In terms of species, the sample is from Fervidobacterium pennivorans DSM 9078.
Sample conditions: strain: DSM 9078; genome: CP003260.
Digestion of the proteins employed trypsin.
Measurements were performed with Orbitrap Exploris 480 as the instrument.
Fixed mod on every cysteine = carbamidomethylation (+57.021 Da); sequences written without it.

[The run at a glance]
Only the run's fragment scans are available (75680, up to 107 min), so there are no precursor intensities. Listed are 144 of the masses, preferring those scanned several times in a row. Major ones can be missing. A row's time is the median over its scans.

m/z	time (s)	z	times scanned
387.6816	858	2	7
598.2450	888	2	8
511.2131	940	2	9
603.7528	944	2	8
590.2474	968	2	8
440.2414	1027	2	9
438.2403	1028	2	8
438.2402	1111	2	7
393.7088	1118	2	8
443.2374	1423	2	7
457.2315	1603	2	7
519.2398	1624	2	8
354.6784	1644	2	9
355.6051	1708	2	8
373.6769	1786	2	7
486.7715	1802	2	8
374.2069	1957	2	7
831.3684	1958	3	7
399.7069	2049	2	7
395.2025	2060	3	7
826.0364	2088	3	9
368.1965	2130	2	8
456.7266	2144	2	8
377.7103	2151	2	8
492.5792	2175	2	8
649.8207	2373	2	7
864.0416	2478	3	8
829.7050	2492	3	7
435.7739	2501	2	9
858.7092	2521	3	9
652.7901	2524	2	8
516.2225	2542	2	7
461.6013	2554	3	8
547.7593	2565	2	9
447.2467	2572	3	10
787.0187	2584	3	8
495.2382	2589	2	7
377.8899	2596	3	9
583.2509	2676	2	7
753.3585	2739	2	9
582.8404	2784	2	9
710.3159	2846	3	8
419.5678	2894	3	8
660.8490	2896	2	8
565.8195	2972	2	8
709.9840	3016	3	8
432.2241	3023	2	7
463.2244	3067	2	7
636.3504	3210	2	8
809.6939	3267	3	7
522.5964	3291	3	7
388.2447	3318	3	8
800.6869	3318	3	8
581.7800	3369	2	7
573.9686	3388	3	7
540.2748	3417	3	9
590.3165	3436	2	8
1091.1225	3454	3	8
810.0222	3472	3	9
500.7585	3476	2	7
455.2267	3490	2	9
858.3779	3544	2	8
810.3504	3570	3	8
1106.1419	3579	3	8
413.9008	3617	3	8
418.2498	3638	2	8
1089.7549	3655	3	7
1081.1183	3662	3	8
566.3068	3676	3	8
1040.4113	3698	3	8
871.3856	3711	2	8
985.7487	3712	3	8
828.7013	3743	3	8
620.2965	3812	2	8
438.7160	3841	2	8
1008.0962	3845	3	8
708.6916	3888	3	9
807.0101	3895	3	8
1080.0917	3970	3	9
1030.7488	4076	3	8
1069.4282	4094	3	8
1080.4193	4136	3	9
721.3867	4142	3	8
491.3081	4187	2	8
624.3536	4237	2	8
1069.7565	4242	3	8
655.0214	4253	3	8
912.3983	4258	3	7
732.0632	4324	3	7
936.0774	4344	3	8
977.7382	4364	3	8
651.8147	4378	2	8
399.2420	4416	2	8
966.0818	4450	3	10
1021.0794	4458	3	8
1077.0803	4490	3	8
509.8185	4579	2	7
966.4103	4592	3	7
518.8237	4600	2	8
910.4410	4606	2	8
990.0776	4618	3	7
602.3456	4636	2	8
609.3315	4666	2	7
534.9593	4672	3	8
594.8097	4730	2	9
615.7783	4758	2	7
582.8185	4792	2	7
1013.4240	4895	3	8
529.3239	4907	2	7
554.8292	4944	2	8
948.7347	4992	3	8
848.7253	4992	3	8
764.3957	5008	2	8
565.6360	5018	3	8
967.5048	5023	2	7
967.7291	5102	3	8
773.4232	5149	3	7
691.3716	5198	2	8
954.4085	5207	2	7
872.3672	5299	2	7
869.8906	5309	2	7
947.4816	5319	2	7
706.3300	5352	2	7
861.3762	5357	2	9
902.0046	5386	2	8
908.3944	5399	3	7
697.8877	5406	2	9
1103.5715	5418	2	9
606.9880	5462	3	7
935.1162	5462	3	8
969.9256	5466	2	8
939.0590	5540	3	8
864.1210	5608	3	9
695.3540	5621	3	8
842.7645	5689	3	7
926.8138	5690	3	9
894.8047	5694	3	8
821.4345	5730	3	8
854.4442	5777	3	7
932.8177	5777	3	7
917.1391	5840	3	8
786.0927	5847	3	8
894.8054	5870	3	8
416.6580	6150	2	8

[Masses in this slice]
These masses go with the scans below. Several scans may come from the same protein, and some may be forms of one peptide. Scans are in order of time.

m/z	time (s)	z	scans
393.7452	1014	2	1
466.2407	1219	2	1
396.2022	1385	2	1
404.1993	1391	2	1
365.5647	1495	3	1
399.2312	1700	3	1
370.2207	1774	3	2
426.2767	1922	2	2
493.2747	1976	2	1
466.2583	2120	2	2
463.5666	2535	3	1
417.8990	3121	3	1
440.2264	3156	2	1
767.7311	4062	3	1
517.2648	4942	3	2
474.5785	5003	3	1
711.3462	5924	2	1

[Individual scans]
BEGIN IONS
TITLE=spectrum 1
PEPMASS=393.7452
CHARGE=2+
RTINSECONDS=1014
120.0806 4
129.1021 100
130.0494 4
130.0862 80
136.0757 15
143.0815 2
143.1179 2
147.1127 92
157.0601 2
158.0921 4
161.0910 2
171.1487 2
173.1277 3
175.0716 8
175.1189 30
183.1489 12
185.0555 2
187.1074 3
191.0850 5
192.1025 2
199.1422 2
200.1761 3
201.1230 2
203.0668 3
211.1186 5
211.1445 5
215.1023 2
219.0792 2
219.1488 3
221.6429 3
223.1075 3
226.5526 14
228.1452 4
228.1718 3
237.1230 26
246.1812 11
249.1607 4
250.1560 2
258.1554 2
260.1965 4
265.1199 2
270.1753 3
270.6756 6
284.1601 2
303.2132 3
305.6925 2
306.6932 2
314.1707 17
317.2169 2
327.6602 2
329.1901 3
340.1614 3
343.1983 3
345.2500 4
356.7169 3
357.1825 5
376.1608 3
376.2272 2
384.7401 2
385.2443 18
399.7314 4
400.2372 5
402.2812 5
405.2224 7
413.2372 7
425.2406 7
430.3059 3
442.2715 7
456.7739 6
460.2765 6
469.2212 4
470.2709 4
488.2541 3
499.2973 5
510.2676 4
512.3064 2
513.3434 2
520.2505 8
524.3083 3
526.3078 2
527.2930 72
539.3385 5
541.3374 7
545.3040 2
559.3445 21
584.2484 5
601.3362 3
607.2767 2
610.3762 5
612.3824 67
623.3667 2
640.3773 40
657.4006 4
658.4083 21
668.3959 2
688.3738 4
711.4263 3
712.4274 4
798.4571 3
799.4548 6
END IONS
Fragment matches: 147.1127 -> y1 +K | 260.1965 -> y2 +I | 317.2169 -> y3 +G | 430.3059 -> y4 +L | 559.3445 -> y5 +E | 228.1452 -> b2 +AR | 470.2709 -> b4 +EL | 527.2930 -> b5 +G | 640.3773 -> b6 +I | 129.1021 -> y1-H2O | 130.0862 -> y1-NH3 | 541.3374 -> y5-H2O | 211.1186 -> b2-NH3 | 340.1614 -> b3-NH3 | 510.2676 -> b5-NH3 | 329.1901 -> a3 | 499.2973 -> a5 | 612.3824 -> a6 | 384.7401 -> p-H2O^2+ | 413.2372 -> int(ELGI)
Candidate sequences: {"ARELGIK": "90%", "ARELGLK": "10%"}
I/L variants: identical fragment masses.
Source protein: ClpP class periplasmic serine protease (Ferpe_1168, H9UCM2)
Looks chimeric with: TYLSTAHVKR/3 at m/z 392.56, with 175.1189 -> y1 | 265.1199 -> b2 | 303.2132 -> y2 | 402.2812 -> y3 | 539.3385 -> y4 | 610.3762 -> y5 | 711.4263 -> y6 | 798.4571 -> y7

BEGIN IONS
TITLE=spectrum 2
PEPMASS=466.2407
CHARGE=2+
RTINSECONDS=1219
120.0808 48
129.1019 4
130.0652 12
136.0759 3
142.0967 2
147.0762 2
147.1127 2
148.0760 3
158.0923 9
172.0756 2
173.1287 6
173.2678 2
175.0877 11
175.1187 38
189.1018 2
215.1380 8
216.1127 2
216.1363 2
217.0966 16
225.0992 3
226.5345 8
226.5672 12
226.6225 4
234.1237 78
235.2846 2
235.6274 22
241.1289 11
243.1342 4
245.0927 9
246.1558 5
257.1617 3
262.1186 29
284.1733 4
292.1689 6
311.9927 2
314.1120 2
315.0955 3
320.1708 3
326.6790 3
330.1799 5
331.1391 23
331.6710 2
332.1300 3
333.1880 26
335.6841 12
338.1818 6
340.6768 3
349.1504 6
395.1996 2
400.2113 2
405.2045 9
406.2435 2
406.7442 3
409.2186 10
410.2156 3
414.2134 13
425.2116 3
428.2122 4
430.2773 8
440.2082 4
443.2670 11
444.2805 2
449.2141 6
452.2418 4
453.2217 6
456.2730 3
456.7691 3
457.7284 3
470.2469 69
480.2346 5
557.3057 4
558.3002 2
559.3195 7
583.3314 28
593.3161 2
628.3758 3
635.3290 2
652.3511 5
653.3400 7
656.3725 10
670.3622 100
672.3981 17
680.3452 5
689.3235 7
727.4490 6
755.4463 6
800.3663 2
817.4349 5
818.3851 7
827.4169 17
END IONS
Fragment matches: 175.1187 -> y1 +R | 246.1558 -> y2 +A | 333.1880 -> y3 +S | 470.2469 -> y4 +H | 235.6274 -> y4^2+ | 583.3314 -> y5 +I | 292.1689 -> y5^2+ | 670.3622 -> y6 +S | 335.6841 -> y6^2+ | 817.4349 -> y7 +F | 409.2186 -> y7^2+ | 262.1186 -> b2 +NF | 349.1504 -> b3 +S | 158.0923 -> y1-NH3 | 453.2217 -> y4-NH3 | 226.6225 -> y4-H2O^2+ | 652.3511 -> y6-H2O | 653.3400 -> y6-NH3 | 326.6790 -> y6-H2O^2+ | 400.2113 -> y7-H2O^2+ | 245.0927 -> b2-NH3 | 331.1391 -> b3-H2O | 234.1237 -> a2 | 457.7284 -> p-NH3^2+ | 225.0992 -> int(HS) | 320.1708 -> int(SIH-H2O) | 338.1818 -> int(SIH) | 425.2116 -> int(SIHS) | 120.0808 -> imm F
Candidate sequences: {"NFSIHSAR": "50%", "NFSLHSAR": "50%"}
I/L variants: identical fragment masses.
Source protein: ClpP class periplasmic serine protease (Ferpe_1168, H9UCM2)
Looks chimeric with: TRLEGVVR/2 at m/z 465.28, with 430.2773 -> y4 | 557.3057 -> b5 | 559.3195 -> y5 | 656.3725 -> b6

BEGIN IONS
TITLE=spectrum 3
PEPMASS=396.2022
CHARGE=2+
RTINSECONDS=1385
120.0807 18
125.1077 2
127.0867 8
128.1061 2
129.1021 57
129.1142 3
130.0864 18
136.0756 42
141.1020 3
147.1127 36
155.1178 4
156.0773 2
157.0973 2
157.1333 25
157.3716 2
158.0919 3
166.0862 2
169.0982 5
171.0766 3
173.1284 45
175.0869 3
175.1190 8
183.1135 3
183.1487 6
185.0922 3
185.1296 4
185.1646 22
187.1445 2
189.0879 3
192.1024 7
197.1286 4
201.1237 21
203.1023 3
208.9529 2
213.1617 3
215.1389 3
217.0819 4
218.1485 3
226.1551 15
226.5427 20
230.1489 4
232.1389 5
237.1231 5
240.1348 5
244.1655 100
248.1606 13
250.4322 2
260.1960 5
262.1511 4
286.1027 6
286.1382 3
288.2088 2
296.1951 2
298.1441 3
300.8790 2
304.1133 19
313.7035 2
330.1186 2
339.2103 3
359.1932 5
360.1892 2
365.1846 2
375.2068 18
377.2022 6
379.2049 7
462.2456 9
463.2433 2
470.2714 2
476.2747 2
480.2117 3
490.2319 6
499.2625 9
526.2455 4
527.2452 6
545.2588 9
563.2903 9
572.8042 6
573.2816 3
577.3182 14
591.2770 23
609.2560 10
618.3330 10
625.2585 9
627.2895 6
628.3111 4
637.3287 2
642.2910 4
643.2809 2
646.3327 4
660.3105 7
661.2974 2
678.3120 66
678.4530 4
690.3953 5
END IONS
Fragment matches: 147.1127 -> y1 +K | 244.1655 -> y2 +P | 375.2068 -> y3 +M | 490.2319 -> y4 +D | 591.2770 -> y5 +T | 678.3120 -> y6 +S | 201.1237 -> b2 +IS | 129.1021 -> y1-H2O | 130.0864 -> y1-NH3 | 226.1551 -> y2-H2O | 183.1135 -> b2-H2O | 173.1284 -> a2 | 286.1027 -> int(STD-H2O) | 304.1133 -> int(STD)
Candidate sequences: {"ISTDMPK": "99%"}
Source protein: ClpP class periplasmic serine protease (Ferpe_1168, H9UCM2)

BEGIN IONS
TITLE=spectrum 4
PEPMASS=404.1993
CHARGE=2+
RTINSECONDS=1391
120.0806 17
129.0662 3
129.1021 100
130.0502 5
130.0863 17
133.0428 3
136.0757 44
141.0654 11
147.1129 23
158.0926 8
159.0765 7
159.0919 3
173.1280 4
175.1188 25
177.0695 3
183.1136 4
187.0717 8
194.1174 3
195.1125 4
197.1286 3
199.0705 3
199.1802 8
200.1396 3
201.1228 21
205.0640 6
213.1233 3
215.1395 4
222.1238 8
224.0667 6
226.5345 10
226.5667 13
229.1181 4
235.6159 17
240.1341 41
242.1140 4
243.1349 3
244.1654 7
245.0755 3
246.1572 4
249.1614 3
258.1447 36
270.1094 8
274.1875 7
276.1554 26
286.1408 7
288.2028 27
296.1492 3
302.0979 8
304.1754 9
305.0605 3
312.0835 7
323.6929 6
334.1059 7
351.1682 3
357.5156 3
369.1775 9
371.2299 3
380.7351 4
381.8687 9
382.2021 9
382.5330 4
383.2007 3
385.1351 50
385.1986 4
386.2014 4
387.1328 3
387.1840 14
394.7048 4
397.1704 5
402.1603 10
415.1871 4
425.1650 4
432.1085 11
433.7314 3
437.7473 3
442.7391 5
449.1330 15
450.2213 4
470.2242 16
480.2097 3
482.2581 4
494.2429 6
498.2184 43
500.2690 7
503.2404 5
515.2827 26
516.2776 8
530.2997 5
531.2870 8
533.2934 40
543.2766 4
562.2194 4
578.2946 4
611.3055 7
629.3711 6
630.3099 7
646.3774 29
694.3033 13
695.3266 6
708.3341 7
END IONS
Against scan 3, this peptide measures about 15.99 Da heavier. Shared peaks include that scan's b2, y1 and y2. Moved by the same mass: that scan's y6 to 694.3033.
Fragment matches: 147.1129 -> y1 +K | 244.1654 -> y2 +P | 694.3033 -> y6 | 201.1228 -> b2 +IS | 129.1021 -> y1-H2O | 130.0863 -> y1-NH3 | 543.2766 -> y5-CH4SO | 630.3099 -> y6-CH4SO | 183.1136 -> b2-H2O | 173.1280 -> a2
Candidate sequences: {"ISTDM(ox)PK": "90%"}
Source protein: ClpP class periplasmic serine protease (Ferpe_1168, H9UCM2)
Looks chimeric with: M(ox)GEDILEKEK/3 at m/z 403.20, with 205.0640 -> b2 | 276.1554 -> y2 | 334.1059 -> b3 | 449.1330 -> b4 | 533.2934 -> y4 | 562.2194 -> b5 | 646.3774 -> y5

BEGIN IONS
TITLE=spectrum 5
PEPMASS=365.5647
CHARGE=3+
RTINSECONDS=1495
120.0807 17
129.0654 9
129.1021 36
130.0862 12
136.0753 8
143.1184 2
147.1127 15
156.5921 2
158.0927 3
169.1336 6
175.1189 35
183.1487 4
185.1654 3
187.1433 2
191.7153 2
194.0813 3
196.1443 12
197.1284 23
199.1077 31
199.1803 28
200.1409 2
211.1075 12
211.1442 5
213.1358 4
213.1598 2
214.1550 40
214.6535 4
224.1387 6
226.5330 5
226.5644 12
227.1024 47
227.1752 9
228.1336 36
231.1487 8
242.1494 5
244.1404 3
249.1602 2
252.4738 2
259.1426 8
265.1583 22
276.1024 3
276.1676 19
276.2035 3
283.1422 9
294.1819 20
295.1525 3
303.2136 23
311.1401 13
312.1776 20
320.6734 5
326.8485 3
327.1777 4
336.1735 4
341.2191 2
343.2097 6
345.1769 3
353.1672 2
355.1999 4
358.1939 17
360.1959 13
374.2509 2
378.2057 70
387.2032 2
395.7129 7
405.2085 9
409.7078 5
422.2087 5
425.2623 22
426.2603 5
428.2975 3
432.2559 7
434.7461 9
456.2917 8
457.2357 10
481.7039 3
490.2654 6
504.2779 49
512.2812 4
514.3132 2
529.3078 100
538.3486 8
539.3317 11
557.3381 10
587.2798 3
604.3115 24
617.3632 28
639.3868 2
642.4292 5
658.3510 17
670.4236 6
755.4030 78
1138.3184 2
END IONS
Fragment matches: 175.1189 -> y1 +R | 312.1776 -> y2 +H | 156.5921 -> y2^2+ | 425.2623 -> y3 +I | 213.1358 -> y3^2+ | 538.3486 -> y4 +L | 639.3868 -> y5 +T | 244.1404 -> b2 +SR | 343.2097 -> b3 +V | 456.2917 -> b4 +I | 557.3381 -> b5 +T | 670.4236 -> b6 +L | 158.0927 -> y1-NH3 | 295.1525 -> y2-NH3 | 539.3317 -> b5-H2O | 428.2975 -> a4 | 642.4292 -> a6
Candidate sequences: {"SRVITLIHR": "90%"}
Source protein: ClpP class periplasmic serine protease (Ferpe_1168, H9UCM2)
Looks chimeric with: VQIPEPEKR/3 at m/z 365.88, with 228.1336 -> b2 | 303.2136 -> y2 | 341.2191 -> b3 | 432.2559 -> y3 | 529.3078 -> y4 | 658.3510 -> y5 | 755.4030 -> y6

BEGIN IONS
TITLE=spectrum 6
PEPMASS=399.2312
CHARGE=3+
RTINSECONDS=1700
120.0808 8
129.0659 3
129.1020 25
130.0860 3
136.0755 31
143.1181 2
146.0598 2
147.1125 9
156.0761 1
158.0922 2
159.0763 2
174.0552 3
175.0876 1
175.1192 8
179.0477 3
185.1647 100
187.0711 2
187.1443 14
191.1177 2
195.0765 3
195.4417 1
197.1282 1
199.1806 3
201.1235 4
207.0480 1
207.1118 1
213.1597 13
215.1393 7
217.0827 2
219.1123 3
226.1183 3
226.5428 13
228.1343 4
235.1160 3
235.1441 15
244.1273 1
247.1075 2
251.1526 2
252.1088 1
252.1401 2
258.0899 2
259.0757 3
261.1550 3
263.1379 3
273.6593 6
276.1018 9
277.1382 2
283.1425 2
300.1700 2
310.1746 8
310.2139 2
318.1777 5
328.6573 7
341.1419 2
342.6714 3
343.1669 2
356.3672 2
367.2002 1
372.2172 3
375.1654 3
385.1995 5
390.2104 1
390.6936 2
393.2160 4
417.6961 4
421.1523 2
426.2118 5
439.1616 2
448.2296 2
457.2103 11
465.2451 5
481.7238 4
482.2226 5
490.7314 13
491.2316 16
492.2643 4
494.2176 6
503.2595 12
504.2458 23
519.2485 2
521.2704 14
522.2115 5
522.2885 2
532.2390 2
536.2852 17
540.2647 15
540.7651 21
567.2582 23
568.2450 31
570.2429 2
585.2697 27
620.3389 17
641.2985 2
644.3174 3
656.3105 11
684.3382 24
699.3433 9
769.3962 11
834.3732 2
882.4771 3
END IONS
Fragment matches: 519.2485 -> y4 | 656.3105 -> y5 +H | 328.6573 -> y5^2+ | 769.3962 -> y6 +I | 385.1995 -> y6^2+ | 882.4771 -> y7 +L | 492.2643 -> y8^2+ +T | 213.1597 -> b2 +VI | 217.0827 -> y2-H2O | 185.1647 -> a2
Candidate sequences: {"VITLIHRQES": "80%"}
Source protein: ClpP class periplasmic serine protease (Ferpe_1168, H9UCM2), if the peptide is right

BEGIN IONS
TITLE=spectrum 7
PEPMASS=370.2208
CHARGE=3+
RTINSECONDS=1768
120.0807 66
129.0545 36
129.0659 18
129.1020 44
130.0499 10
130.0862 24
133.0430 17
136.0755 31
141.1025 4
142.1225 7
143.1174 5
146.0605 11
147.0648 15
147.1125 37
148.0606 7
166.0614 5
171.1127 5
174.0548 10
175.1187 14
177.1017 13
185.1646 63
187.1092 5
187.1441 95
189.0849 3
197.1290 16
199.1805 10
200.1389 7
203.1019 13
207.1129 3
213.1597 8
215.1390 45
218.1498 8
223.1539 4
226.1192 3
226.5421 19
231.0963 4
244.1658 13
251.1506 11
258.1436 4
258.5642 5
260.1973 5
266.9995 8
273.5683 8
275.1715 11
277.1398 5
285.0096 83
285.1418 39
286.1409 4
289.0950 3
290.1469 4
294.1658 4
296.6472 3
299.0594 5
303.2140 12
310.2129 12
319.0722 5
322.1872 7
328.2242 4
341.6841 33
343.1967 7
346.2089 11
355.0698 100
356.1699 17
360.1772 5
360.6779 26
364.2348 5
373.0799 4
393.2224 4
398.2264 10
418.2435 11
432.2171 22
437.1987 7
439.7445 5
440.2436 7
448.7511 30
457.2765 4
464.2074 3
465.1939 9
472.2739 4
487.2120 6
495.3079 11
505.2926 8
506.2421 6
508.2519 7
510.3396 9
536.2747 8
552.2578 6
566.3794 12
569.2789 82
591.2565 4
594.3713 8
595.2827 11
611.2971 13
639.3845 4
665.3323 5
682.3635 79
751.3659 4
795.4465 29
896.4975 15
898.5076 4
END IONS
Fragment matches: 148.0606 -> y1 +E | 432.2171 -> y3 +RQ | 569.2789 -> y4 +H | 285.1418 -> y4^2+ | 682.3635 -> y5 +I | 341.6841 -> y5^2+ | 795.4465 -> y6 +L | 398.2264 -> y6^2+ | 896.4975 -> y7 +T | 448.7511 -> y7^2+ | 505.2926 -> y8^2+ +I | 213.1597 -> b2 +VI | 130.0499 -> y1-H2O | 552.2578 -> y4-NH3 | 665.3323 -> y5-NH3 | 439.7445 -> y7-H2O^2+ | 185.1646 -> a2 | 310.2129 -> int(ITL-H2O) | 328.2242 -> int(ITL) | 364.2348 -> int(LIH)
Candidate sequences: {"VITLIHRQE": "99%"}
Source protein: ClpP class periplasmic serine protease (Ferpe_1168, H9UCM2)

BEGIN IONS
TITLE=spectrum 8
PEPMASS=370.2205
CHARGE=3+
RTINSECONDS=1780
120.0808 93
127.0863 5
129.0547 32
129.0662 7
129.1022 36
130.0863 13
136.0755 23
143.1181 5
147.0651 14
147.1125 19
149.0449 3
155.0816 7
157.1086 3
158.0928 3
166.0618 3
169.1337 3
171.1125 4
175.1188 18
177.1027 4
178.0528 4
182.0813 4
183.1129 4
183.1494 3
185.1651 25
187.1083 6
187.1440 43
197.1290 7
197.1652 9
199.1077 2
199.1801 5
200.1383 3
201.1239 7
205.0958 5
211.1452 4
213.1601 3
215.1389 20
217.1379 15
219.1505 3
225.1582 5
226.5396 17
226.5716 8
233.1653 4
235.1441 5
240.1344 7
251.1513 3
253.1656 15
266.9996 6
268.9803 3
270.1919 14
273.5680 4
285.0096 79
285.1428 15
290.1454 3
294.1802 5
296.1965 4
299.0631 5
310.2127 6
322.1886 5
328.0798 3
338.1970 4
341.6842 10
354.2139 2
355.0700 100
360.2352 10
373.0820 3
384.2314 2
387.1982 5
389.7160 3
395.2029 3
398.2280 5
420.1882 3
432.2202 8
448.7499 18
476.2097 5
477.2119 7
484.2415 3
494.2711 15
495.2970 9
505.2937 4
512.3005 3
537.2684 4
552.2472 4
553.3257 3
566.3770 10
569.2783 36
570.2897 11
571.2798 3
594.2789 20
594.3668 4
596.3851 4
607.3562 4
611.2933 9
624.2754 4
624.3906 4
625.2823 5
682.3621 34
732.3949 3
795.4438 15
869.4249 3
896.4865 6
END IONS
The same precursor as scan 7 and at about the same time. Shared peaks include that scan's y4^2+, y5, y5^2+, y6, y6^2+, y7, y7^2+ and y8^2+.
Fragment matches: 432.2202 -> y3 +RQE | 569.2783 -> y4 +H | 285.1428 -> y4^2+ | 682.3621 -> y5 +I | 341.6842 -> y5^2+ | 795.4438 -> y6 +L | 398.2280 -> y6^2+ | 896.4865 -> y7 +T | 448.7499 -> y7^2+ | 505.2937 -> y8^2+ +I | 213.1601 -> b2 +VI | 552.2472 -> y4-NH3 | 389.7160 -> y6-NH3^2+ | 296.1965 -> b3-H2O | 185.1651 -> a2
Candidate sequences: {"VITLIHRQE": "99%"}
Source protein: ClpP class periplasmic serine protease (Ferpe_1168, H9UCM2)

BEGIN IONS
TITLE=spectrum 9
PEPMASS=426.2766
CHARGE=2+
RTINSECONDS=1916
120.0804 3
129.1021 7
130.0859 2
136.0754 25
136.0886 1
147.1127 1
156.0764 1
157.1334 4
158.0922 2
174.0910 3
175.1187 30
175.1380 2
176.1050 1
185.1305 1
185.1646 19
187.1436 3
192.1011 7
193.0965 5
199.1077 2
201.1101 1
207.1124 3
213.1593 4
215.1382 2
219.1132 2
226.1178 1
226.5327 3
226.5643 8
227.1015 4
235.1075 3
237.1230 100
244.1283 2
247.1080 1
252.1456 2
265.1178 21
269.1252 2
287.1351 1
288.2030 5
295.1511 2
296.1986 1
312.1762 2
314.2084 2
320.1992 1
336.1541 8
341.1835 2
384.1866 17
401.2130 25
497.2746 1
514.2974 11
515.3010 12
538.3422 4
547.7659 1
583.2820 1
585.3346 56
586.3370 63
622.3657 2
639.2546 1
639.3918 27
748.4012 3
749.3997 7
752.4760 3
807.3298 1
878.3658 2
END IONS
Relative to scan 5, the neutral mass is about 243.13 Da lighter. Recurring here: scan 5's y1, y2, y4 and y5. Shifted by that mass: scan 5's b4 to 213.1593 (b2 here), b5 to 314.2084 (b3 here).
Fragment matches: 175.1187 -> y1 +R | 312.1762 -> y2 +H | 538.3422 -> y4 +LI | 639.3918 -> y5 +T | 320.1992 -> y5^2+ | 752.4760 -> y6 +I | 213.1593 -> b2 +VI | 314.2084 -> b3 +T | 158.0922 -> y1-NH3 | 295.1511 -> y2-NH3 | 622.3657 -> y5-NH3 | 296.1986 -> b3-H2O | 185.1646 -> a2
Candidate sequences: {"VITLIHR": "90%", "VLTILHR": "10%"}
I/L variants: identical fragment masses.
Source protein: ClpP class periplasmic serine protease (Ferpe_1168, H9UCM2)
Looks chimeric with: TYALPER/2 at m/z 425.23, with 265.1178 -> b2 | 336.1541 -> b3 | 401.2130 -> y3 | 514.2974 -> y4 | 585.3346 -> y5 | 748.4012 -> y6

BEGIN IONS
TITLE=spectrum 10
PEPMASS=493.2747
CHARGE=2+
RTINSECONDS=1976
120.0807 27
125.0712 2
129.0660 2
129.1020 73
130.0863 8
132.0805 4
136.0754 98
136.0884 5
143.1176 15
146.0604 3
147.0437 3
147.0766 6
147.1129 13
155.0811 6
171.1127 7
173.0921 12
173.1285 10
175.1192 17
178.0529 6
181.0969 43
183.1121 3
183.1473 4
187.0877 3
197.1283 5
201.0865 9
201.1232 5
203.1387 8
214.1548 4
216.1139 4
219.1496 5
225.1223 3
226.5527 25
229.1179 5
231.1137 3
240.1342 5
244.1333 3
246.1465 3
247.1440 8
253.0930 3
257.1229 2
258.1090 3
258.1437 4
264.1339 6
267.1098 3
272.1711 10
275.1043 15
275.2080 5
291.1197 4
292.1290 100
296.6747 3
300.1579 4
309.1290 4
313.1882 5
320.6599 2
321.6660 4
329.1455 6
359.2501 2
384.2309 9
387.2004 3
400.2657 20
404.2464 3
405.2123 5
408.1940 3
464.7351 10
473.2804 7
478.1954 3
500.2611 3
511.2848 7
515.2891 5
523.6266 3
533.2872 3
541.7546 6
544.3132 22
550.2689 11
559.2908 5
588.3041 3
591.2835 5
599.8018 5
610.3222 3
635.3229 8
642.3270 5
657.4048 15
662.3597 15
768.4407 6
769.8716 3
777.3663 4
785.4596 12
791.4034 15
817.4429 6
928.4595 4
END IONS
Fragment matches: 175.1192 -> y1 +R | 473.2804 -> y4 +NAL | 544.3132 -> y5 +A | 657.4048 -> y6 +I | 785.4596 -> y7 +Q | 201.0865 -> b2 +AE | 329.1455 -> b3 +Q | 768.4407 -> y7-NH3 | 173.0921 -> a2
Candidate sequences: {"AEQIANALR": "75%"}
Source protein: ClpP class periplasmic serine protease (Ferpe_1168, H9UCM2), if the peptide is right

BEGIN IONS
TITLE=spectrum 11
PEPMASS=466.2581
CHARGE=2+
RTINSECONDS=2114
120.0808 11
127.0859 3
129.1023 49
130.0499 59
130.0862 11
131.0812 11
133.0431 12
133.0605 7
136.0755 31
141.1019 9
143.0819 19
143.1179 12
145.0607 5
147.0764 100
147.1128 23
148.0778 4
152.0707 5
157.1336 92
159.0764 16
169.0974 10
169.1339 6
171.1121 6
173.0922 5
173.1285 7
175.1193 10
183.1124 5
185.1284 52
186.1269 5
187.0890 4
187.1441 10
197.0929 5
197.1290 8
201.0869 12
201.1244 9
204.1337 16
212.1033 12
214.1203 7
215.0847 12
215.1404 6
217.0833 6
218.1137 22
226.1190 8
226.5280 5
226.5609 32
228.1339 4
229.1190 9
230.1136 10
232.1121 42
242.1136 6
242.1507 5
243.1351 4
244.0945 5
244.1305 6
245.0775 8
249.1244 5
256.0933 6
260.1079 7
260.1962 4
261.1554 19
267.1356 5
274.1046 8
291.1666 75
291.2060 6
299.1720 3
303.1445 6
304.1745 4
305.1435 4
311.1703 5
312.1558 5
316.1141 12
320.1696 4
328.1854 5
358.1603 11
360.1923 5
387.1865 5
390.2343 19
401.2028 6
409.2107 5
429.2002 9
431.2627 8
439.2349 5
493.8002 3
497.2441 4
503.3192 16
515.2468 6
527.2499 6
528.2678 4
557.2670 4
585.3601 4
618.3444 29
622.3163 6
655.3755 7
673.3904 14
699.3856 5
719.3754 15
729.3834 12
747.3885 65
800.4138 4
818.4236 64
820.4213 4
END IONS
Fragment matches: 147.1128 -> y1 +K | 204.1337 -> y2 +G | 291.1666 -> y3 +S | 390.2343 -> y4 +V | 503.3192 -> y5 +L | 618.3444 -> y6 +D | 747.3885 -> y7 +E | 818.4236 -> y8 +A | 185.1284 -> b2 +LA | 429.2002 -> b4 +ED | 129.1023 -> y1-H2O | 130.0862 -> y1-NH3 | 729.3834 -> y7-H2O | 800.4138 -> y8-H2O | 401.2028 -> y8-NH3^2+ | 157.1336 -> a2 | 226.1190 -> int(VSG-H2O) | 244.1305 -> int(VSG) | 316.1141 -> int(AED) | 328.1854 -> int(DLV) | 358.1603 -> int(EDL)
Candidate sequences: {"LAEDLVSGK": "50%", "IAEDLVSGK": "50%"}
I/L variants: identical fragment masses.
Source protein: ClpP class periplasmic serine protease (Ferpe_1168, H9UCM2)

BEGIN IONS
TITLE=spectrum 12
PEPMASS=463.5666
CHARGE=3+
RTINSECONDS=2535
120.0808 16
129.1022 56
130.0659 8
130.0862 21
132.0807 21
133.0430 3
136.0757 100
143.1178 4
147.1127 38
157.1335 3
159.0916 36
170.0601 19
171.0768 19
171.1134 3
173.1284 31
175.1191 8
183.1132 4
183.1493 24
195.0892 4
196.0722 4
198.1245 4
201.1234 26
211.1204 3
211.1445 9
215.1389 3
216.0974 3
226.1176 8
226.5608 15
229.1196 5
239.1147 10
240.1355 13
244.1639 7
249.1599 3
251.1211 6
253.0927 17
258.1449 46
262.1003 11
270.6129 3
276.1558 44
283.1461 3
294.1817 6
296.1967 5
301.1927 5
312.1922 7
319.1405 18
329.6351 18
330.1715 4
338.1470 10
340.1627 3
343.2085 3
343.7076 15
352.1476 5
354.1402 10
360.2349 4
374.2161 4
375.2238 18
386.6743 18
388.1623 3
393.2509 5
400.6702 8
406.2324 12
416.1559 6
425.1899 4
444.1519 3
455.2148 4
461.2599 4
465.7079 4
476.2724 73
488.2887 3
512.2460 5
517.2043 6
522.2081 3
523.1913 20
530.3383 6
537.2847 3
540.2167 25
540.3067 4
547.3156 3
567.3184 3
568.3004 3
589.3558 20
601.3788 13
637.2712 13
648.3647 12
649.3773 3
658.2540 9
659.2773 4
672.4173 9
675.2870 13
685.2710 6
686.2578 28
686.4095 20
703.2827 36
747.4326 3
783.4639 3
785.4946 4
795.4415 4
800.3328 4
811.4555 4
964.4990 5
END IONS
Fragment matches: 147.1127 -> y1 +K | 276.1558 -> y2 +E | 375.2238 -> y3 +V | 476.2724 -> y4 +T | 589.3558 -> y5 +I | 686.4095 -> y6 +P | 343.7076 -> y6^2+ | 964.4990 -> y8 +DY | 425.1899 -> b3 +WTH | 540.2167 -> b4 +D | 270.6129 -> b4^2+ | 703.2827 -> b5 +Y | 352.1476 -> b5^2+ | 800.3328 -> b6 +P | 400.6702 -> b6^2+ | 129.1022 -> y1-H2O | 130.0862 -> y1-NH3 | 258.1449 -> y2-H2O | 130.0659 -> y2-NH3^2+ | 522.2081 -> b4-H2O | 685.2710 -> b5-H2O | 675.2870 -> a5 | 173.1284 -> int(TV-CO) | 183.1132 -> int(TV-H2O) | 183.1493 -> int(PI-CO) | 201.1234 -> int(TV) | 211.1204 -> int(TH-CO) | 211.1445 -> int(PI) | 215.1389 -> int(IT) | 229.1196 -> int(VE) | 239.1147 -> int(TH) | 253.0927 -> int(HD) | 294.1817 -> int(PIT-H2O) | 312.1922 -> int(PIT) | 354.1402 -> int(THD) | 416.1559 -> int(HDY) | 517.2043 -> int(THDY) | 540.3067 -> int(PITVE) | 136.0757 -> imm Y | 159.0916 -> imm W
Candidate sequences: {"WTHDYPITVEK": "99%"}
Source protein: ClpP class periplasmic serine protease (Ferpe_1168, H9UCM2)

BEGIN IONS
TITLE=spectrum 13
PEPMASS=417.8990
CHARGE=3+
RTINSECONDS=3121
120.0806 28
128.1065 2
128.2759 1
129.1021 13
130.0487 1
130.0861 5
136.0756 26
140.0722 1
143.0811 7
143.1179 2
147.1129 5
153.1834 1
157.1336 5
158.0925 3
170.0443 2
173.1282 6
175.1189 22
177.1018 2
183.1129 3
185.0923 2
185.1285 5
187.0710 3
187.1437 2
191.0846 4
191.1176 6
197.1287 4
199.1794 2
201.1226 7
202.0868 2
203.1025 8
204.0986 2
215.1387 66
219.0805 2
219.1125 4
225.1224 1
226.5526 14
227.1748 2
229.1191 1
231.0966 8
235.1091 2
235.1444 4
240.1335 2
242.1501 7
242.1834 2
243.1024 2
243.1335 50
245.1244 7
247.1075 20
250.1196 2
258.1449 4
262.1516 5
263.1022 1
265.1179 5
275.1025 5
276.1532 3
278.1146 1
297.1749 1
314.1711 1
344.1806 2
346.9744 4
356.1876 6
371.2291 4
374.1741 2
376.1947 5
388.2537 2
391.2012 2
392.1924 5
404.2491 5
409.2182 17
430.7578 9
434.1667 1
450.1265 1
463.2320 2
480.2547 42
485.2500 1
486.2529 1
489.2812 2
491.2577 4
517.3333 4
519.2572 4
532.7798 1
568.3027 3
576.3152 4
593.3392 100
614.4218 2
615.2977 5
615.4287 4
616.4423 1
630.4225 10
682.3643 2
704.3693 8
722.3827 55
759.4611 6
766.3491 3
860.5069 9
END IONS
Fragment matches: 147.1129 -> y1 +K | 276.1532 -> y2 +E | 404.2491 -> y3 +K | 517.3333 -> y4 +L | 630.4225 -> y5 +L | 759.4611 -> y6 +E | 860.5069 -> y7 +T | 430.7578 -> y7^2+ | 129.1021 -> y1-H2O | 130.0861 -> y1-NH3 | 258.1449 -> y2-H2O | 371.2291 -> y6-H2O^2+ | 275.1025 -> b2-H2O | 374.1741 -> b3-H2O | 480.2547 -> b8-NH3^2+ | 265.1179 -> a2 | 136.0756 -> imm Y
Candidate sequences: {"EYVTELLKEK": "99%"}
Source protein: ClpP class periplasmic serine protease (Ferpe_1168, H9UCM2)

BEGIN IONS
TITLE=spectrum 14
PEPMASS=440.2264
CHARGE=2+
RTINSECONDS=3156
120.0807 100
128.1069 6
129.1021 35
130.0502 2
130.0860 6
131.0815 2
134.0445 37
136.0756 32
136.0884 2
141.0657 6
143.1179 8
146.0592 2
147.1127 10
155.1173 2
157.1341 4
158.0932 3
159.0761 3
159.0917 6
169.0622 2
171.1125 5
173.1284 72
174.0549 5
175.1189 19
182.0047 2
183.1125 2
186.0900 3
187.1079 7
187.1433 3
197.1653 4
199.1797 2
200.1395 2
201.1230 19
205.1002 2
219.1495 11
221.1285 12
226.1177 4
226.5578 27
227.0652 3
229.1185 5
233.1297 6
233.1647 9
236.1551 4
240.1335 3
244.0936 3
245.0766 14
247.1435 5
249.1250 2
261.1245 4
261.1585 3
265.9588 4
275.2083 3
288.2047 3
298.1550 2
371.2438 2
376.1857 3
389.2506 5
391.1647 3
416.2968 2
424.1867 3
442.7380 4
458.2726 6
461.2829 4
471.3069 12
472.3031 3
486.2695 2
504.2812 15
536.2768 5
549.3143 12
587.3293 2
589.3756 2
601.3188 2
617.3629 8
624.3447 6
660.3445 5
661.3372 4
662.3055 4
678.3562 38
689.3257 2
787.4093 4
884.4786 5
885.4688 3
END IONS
Fragment matches: 134.0445 -> y1 +D | 389.2506 -> b3 +KFI | 504.2812 -> b4 +D | 617.3629 -> b5 +I | 245.0766 -> y2-H2O | 371.2438 -> b3-H2O | 486.2695 -> b4-H2O | 376.1857 -> int(FID) | 120.0807 -> imm F
Candidate sequences: {"KFIDIED": "45%"}
Source protein: ClpP class periplasmic serine protease (Ferpe_1168, H9UCM2), if the peptide is right

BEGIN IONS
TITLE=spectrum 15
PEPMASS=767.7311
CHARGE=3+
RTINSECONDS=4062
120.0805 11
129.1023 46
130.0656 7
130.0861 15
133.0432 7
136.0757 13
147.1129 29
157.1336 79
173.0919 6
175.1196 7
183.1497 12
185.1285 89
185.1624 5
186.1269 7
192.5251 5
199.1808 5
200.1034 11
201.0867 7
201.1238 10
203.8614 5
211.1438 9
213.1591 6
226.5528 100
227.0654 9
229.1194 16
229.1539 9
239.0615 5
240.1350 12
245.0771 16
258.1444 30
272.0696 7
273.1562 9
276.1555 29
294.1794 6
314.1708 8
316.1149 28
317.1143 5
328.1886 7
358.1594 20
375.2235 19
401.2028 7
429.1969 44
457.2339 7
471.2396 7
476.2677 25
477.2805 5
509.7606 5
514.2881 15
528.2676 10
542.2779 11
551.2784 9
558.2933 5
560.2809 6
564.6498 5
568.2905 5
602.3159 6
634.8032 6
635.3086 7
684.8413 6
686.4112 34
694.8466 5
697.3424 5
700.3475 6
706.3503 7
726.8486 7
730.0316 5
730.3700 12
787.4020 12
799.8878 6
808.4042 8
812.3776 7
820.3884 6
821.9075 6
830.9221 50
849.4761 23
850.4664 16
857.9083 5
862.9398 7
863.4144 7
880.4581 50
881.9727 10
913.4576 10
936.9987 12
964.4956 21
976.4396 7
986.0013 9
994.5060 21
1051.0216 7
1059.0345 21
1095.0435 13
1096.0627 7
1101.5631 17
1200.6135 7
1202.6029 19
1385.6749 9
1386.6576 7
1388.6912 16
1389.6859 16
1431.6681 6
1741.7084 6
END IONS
Fragment matches: 147.1129 -> y1 +K | 276.1555 -> y2 +E | 375.2235 -> y3 +V | 476.2677 -> y4 +T | 686.4112 -> y6 +PI | 849.4761 -> y7 +Y | 964.4956 -> y8 +D | 1101.5631 -> y9 +H | 551.2784 -> y9^2+ | 1202.6029 -> y10 +T | 1388.6912 -> y11 +W | 694.8466 -> y11^2+ | 787.4020 -> y13^2+ +GK | 830.9221 -> y14^2+ +S | 880.4581 -> y15^2+ +V | 936.9987 -> y16^2+ +L | 994.5060 -> y17^2+ +D | 1059.0345 -> y18^2+ +E | 730.0316 -> y19^3+ +A | 185.1285 -> b2 +LA | 314.1708 -> b3 +E | 429.1969 -> b4 +D | 542.2779 -> b5 +L | 1200.6135 -> b11 | 726.8486 -> b13^2+ +HD | 808.4042 -> b14^2+ +Y | 913.4576 -> b16^2+ +PI | 129.1023 -> y1-H2O | 130.0861 -> y1-NH3 | 258.1444 -> y2-H2O | 130.0656 -> y2-NH3^2+ | 821.9075 -> y14-H2O^2+ | 986.0013 -> y17-NH3^2+ | 799.8878 -> b14-NH3^2+ | 157.1336 -> a2 | 401.2028 -> a4 | 514.2881 -> a5 | 173.0919 -> int(AE-CO) | 183.1497 -> int(PI-CO) | 201.0867 -> int(AE) | 201.1238 -> int(TV) | 211.1438 -> int(PI) | 213.1591 -> int(LV) | 227.0654 -> int(ED-H2O) | 229.1194 -> int(DL) | 245.0771 -> int(ED) | 273.1562 -> int(SGK) | 316.1149 -> int(AED) | 328.1886 -> int(DLV) | 358.1594 -> int(EDL) | 136.0757 -> imm Y | 730.3700 -> y19^3+ 13C | 1389.6859 -> y11 13C
Candidate sequences: {"LAEDLVSGKWTHDYPITVEK": "50%", "IAEDLVSGKWTHDYPITVEK": "50%"}
I/L variants: identical fragment masses.
Source protein: ClpP class periplasmic serine protease (Ferpe_1168, H9UCM2)

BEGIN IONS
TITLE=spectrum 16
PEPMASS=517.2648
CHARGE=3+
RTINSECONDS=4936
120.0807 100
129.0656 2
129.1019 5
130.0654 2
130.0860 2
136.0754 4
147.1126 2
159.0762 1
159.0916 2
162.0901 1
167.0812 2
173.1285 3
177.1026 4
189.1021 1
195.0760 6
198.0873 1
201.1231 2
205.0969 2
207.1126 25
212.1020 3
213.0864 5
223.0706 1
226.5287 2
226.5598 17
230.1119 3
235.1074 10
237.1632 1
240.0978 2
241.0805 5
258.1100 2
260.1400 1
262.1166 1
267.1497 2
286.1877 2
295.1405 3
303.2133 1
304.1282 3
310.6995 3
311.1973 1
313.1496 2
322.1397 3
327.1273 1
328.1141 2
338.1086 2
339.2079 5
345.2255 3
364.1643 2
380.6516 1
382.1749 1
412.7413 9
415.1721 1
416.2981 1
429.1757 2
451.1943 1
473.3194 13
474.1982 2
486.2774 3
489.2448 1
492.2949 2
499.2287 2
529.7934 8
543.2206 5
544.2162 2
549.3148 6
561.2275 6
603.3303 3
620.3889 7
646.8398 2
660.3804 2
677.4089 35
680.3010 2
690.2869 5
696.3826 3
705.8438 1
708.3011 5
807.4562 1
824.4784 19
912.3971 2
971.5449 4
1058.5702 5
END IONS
Fragment matches: 147.1126 -> y1 +K | 303.2133 -> y2 +R | 416.2981 -> y3 +I | 473.3194 -> y4 +G | 237.1632 -> y4^2+ | 620.3889 -> y5 +F | 310.6995 -> y5^2+ | 677.4089 -> y6 +G | 339.2079 -> y6^2+ | 824.4784 -> y7 +F | 412.7413 -> y7^2+ | 971.5449 -> y8 +F | 486.2774 -> y8^2+ | 1058.5702 -> y9 +S | 529.7934 -> y9^2+ | 603.3303 -> y10^2+ +F | 646.8398 -> y11^2+ +S | 258.1100 -> b2 +QE | 129.1019 -> y1-H2O | 130.0860 -> y1-NH3 | 286.1877 -> y2-NH3 | 660.3804 -> y6-NH3 | 807.4562 -> y7-NH3 | 240.0978 -> b2-H2O | 241.0805 -> b2-NH3 | 327.1273 -> b3-H2O | 328.1141 -> b3-NH3 | 474.1982 -> b4-H2O | 561.2275 -> b5-H2O | 708.3011 -> b6-H2O | 912.3971 -> b8-H2O | 230.1119 -> a2 | 177.1026 -> int(FG-CO) | 205.0969 -> int(FG) | 207.1126 -> int(SF-CO) | 235.1074 -> int(SF) | 262.1166 -> int(GFG) | 304.1282 -> int(SFS-H2O) | 322.1397 -> int(SFS) | 364.1643 -> int(FSF-H2O) | 382.1749 -> int(FSF) | 120.0807 -> imm F
Candidate sequences: {"QESFSFFGFGIRK": "99%"}
Source protein: ClpP class periplasmic serine protease (Ferpe_1168, H9UCM2)

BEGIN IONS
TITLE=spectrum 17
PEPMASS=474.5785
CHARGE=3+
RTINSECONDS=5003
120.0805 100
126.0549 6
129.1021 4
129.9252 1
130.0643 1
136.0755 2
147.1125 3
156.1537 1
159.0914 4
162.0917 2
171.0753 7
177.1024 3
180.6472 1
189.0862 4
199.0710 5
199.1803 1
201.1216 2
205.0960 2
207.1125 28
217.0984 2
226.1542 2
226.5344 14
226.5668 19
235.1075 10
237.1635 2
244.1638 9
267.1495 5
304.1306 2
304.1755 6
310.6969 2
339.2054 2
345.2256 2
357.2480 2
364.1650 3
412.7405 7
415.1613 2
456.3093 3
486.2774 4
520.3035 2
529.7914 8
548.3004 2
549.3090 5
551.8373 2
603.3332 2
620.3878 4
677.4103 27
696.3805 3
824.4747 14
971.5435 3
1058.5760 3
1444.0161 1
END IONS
Relative to scan 16, this peptide measures about 128.06 Da lighter. Recurring here: that scan's y6^2+, y7, y7^2+, y8, y8^2+, y9, y9^2+ and y10^2+.
Fragment matches: 147.1125 -> y1 +K | 237.1635 -> y4^2+ +GIR | 620.3878 -> y5 +F | 310.6969 -> y5^2+ | 677.4103 -> y6 +G | 339.2054 -> y6^2+ | 824.4747 -> y7 +F | 412.7405 -> y7^2+ | 971.5435 -> y8 +F | 486.2774 -> y8^2+ | 1058.5760 -> y9 +S | 529.7914 -> y9^2+ | 603.3332 -> y10^2+ +F | 129.1021 -> y1-H2O | 199.0710 -> b2-H2O | 189.0862 -> a2 | 177.1024 -> int(FG-CO) | 205.0960 -> int(FG) | 207.1125 -> int(SF-CO) | 217.0984 -> int(SF-H2O) | 235.1075 -> int(SF) | 120.0805 -> imm F
Candidate sequences: {"ESFSFFGFGIRK": "99%"}
Source protein: ClpP class periplasmic serine protease (Ferpe_1168, H9UCM2)

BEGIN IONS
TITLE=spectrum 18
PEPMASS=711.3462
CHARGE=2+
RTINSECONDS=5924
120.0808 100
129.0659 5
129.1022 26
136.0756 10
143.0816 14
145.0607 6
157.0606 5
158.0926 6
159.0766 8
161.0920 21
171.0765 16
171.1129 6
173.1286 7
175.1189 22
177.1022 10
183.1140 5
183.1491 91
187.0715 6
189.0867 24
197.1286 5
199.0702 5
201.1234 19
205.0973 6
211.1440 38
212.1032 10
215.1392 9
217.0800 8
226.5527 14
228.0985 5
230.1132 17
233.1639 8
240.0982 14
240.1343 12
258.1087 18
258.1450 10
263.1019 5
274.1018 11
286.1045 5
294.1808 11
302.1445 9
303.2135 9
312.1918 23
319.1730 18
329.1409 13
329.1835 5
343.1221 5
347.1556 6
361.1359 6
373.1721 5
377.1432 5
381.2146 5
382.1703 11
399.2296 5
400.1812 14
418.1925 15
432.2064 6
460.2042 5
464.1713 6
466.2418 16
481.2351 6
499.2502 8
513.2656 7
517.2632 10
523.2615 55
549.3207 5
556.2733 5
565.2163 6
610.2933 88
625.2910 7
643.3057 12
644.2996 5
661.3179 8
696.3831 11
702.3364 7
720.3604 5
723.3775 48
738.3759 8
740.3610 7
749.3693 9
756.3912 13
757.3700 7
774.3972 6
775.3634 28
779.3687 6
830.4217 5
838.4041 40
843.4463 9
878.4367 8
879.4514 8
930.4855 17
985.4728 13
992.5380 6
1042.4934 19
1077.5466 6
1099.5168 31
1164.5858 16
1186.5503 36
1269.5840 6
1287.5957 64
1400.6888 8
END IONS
Against scan 16, the neutral mass is about 128.09 Da lighter. The peaks in common include that scan's b2. Shifted by that mass: scan 16's y2 to 175.1189 (y1 here), y6 to 549.3207 (y5 here), y7 to 696.3831 (y6 here), y8 to 843.4463 (y7 here), y9 to 930.4855 (y8 here).
Fragment matches: 175.1189 -> y1 +R | 549.3207 -> y5 | 696.3831 -> y6 +F | 843.4463 -> y7 +F | 930.4855 -> y8 +S | 1077.5466 -> y9 +F | 1164.5858 -> y10 +S | 258.1087 -> b2 +QE | 158.0926 -> y1-NH3 | 240.0982 -> b2-H2O | 230.1132 -> a2 | 702.3364 -> p-H2O^2+ | 120.0808 -> imm F
Candidate sequences: {"QESFSFFGFGIR": "99%"}
Source protein: ClpP class periplasmic serine protease (Ferpe_1168, H9UCM2)

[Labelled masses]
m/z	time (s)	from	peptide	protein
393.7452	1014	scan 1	ARELGIK	ClpP class periplasmic serine protease (H9UCM2)
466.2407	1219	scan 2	NFSIHSAR (I or L uncertain)	ClpP class periplasmic serine protease (H9UCM2)
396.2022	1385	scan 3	ISTDMPK	ClpP class periplasmic serine protease (H9UCM2)
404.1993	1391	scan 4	ISTDM(ox)PK	ClpP class periplasmic serine protease (H9UCM2)
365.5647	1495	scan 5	SRVITLIHR	ClpP class periplasmic serine protease (H9UCM2)
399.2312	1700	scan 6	VITLIHRQES (uncertain)	ClpP class periplasmic serine protease (H9UCM2), if the peptide is right
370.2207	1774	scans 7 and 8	VITLIHRQE	ClpP class periplasmic serine protease (H9UCM2)
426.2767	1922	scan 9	VITLIHR	ClpP class periplasmic serine protease (H9UCM2)
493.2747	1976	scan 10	AEQIANALR (uncertain)	ClpP class periplasmic serine protease (H9UCM2), if the peptide is right
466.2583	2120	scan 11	LAEDLVSGK (I or L uncertain)	ClpP class periplasmic serine protease (H9UCM2)
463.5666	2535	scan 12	WTHDYPITVEK	ClpP class periplasmic serine protease (H9UCM2)
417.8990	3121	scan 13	EYVTELLKEK	ClpP class periplasmic serine protease (H9UCM2)
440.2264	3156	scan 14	KFIDIED (only a guess)	ClpP class periplasmic serine protease (H9UCM2), if the peptide is right
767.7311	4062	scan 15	LAEDLVSGKWTHDYPITVEK (I or L uncertain)	ClpP class periplasmic serine protease (H9UCM2)
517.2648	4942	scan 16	QESFSFFGFGIRK	ClpP class periplasmic serine protease (H9UCM2)
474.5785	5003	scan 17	ESFSFFGFGIRK	ClpP class periplasmic serine protease (H9UCM2)
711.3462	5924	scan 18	QESFSFFGFGIR	ClpP class periplasmic serine protease (H9UCM2)

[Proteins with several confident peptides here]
- Scans 1, 2, 3, 4, 5, 7, 8, 9, 11, 12, 13, 15, 16, 17 and 18: 13 peptides of ClpP class periplasmic serine protease (Ferpe_1168, H9UCM2). These scans cover residues 27-34, 47-68, 196-205 and 213-246 of its 275 residues. Scans 6, 10 and 14 may belong here too.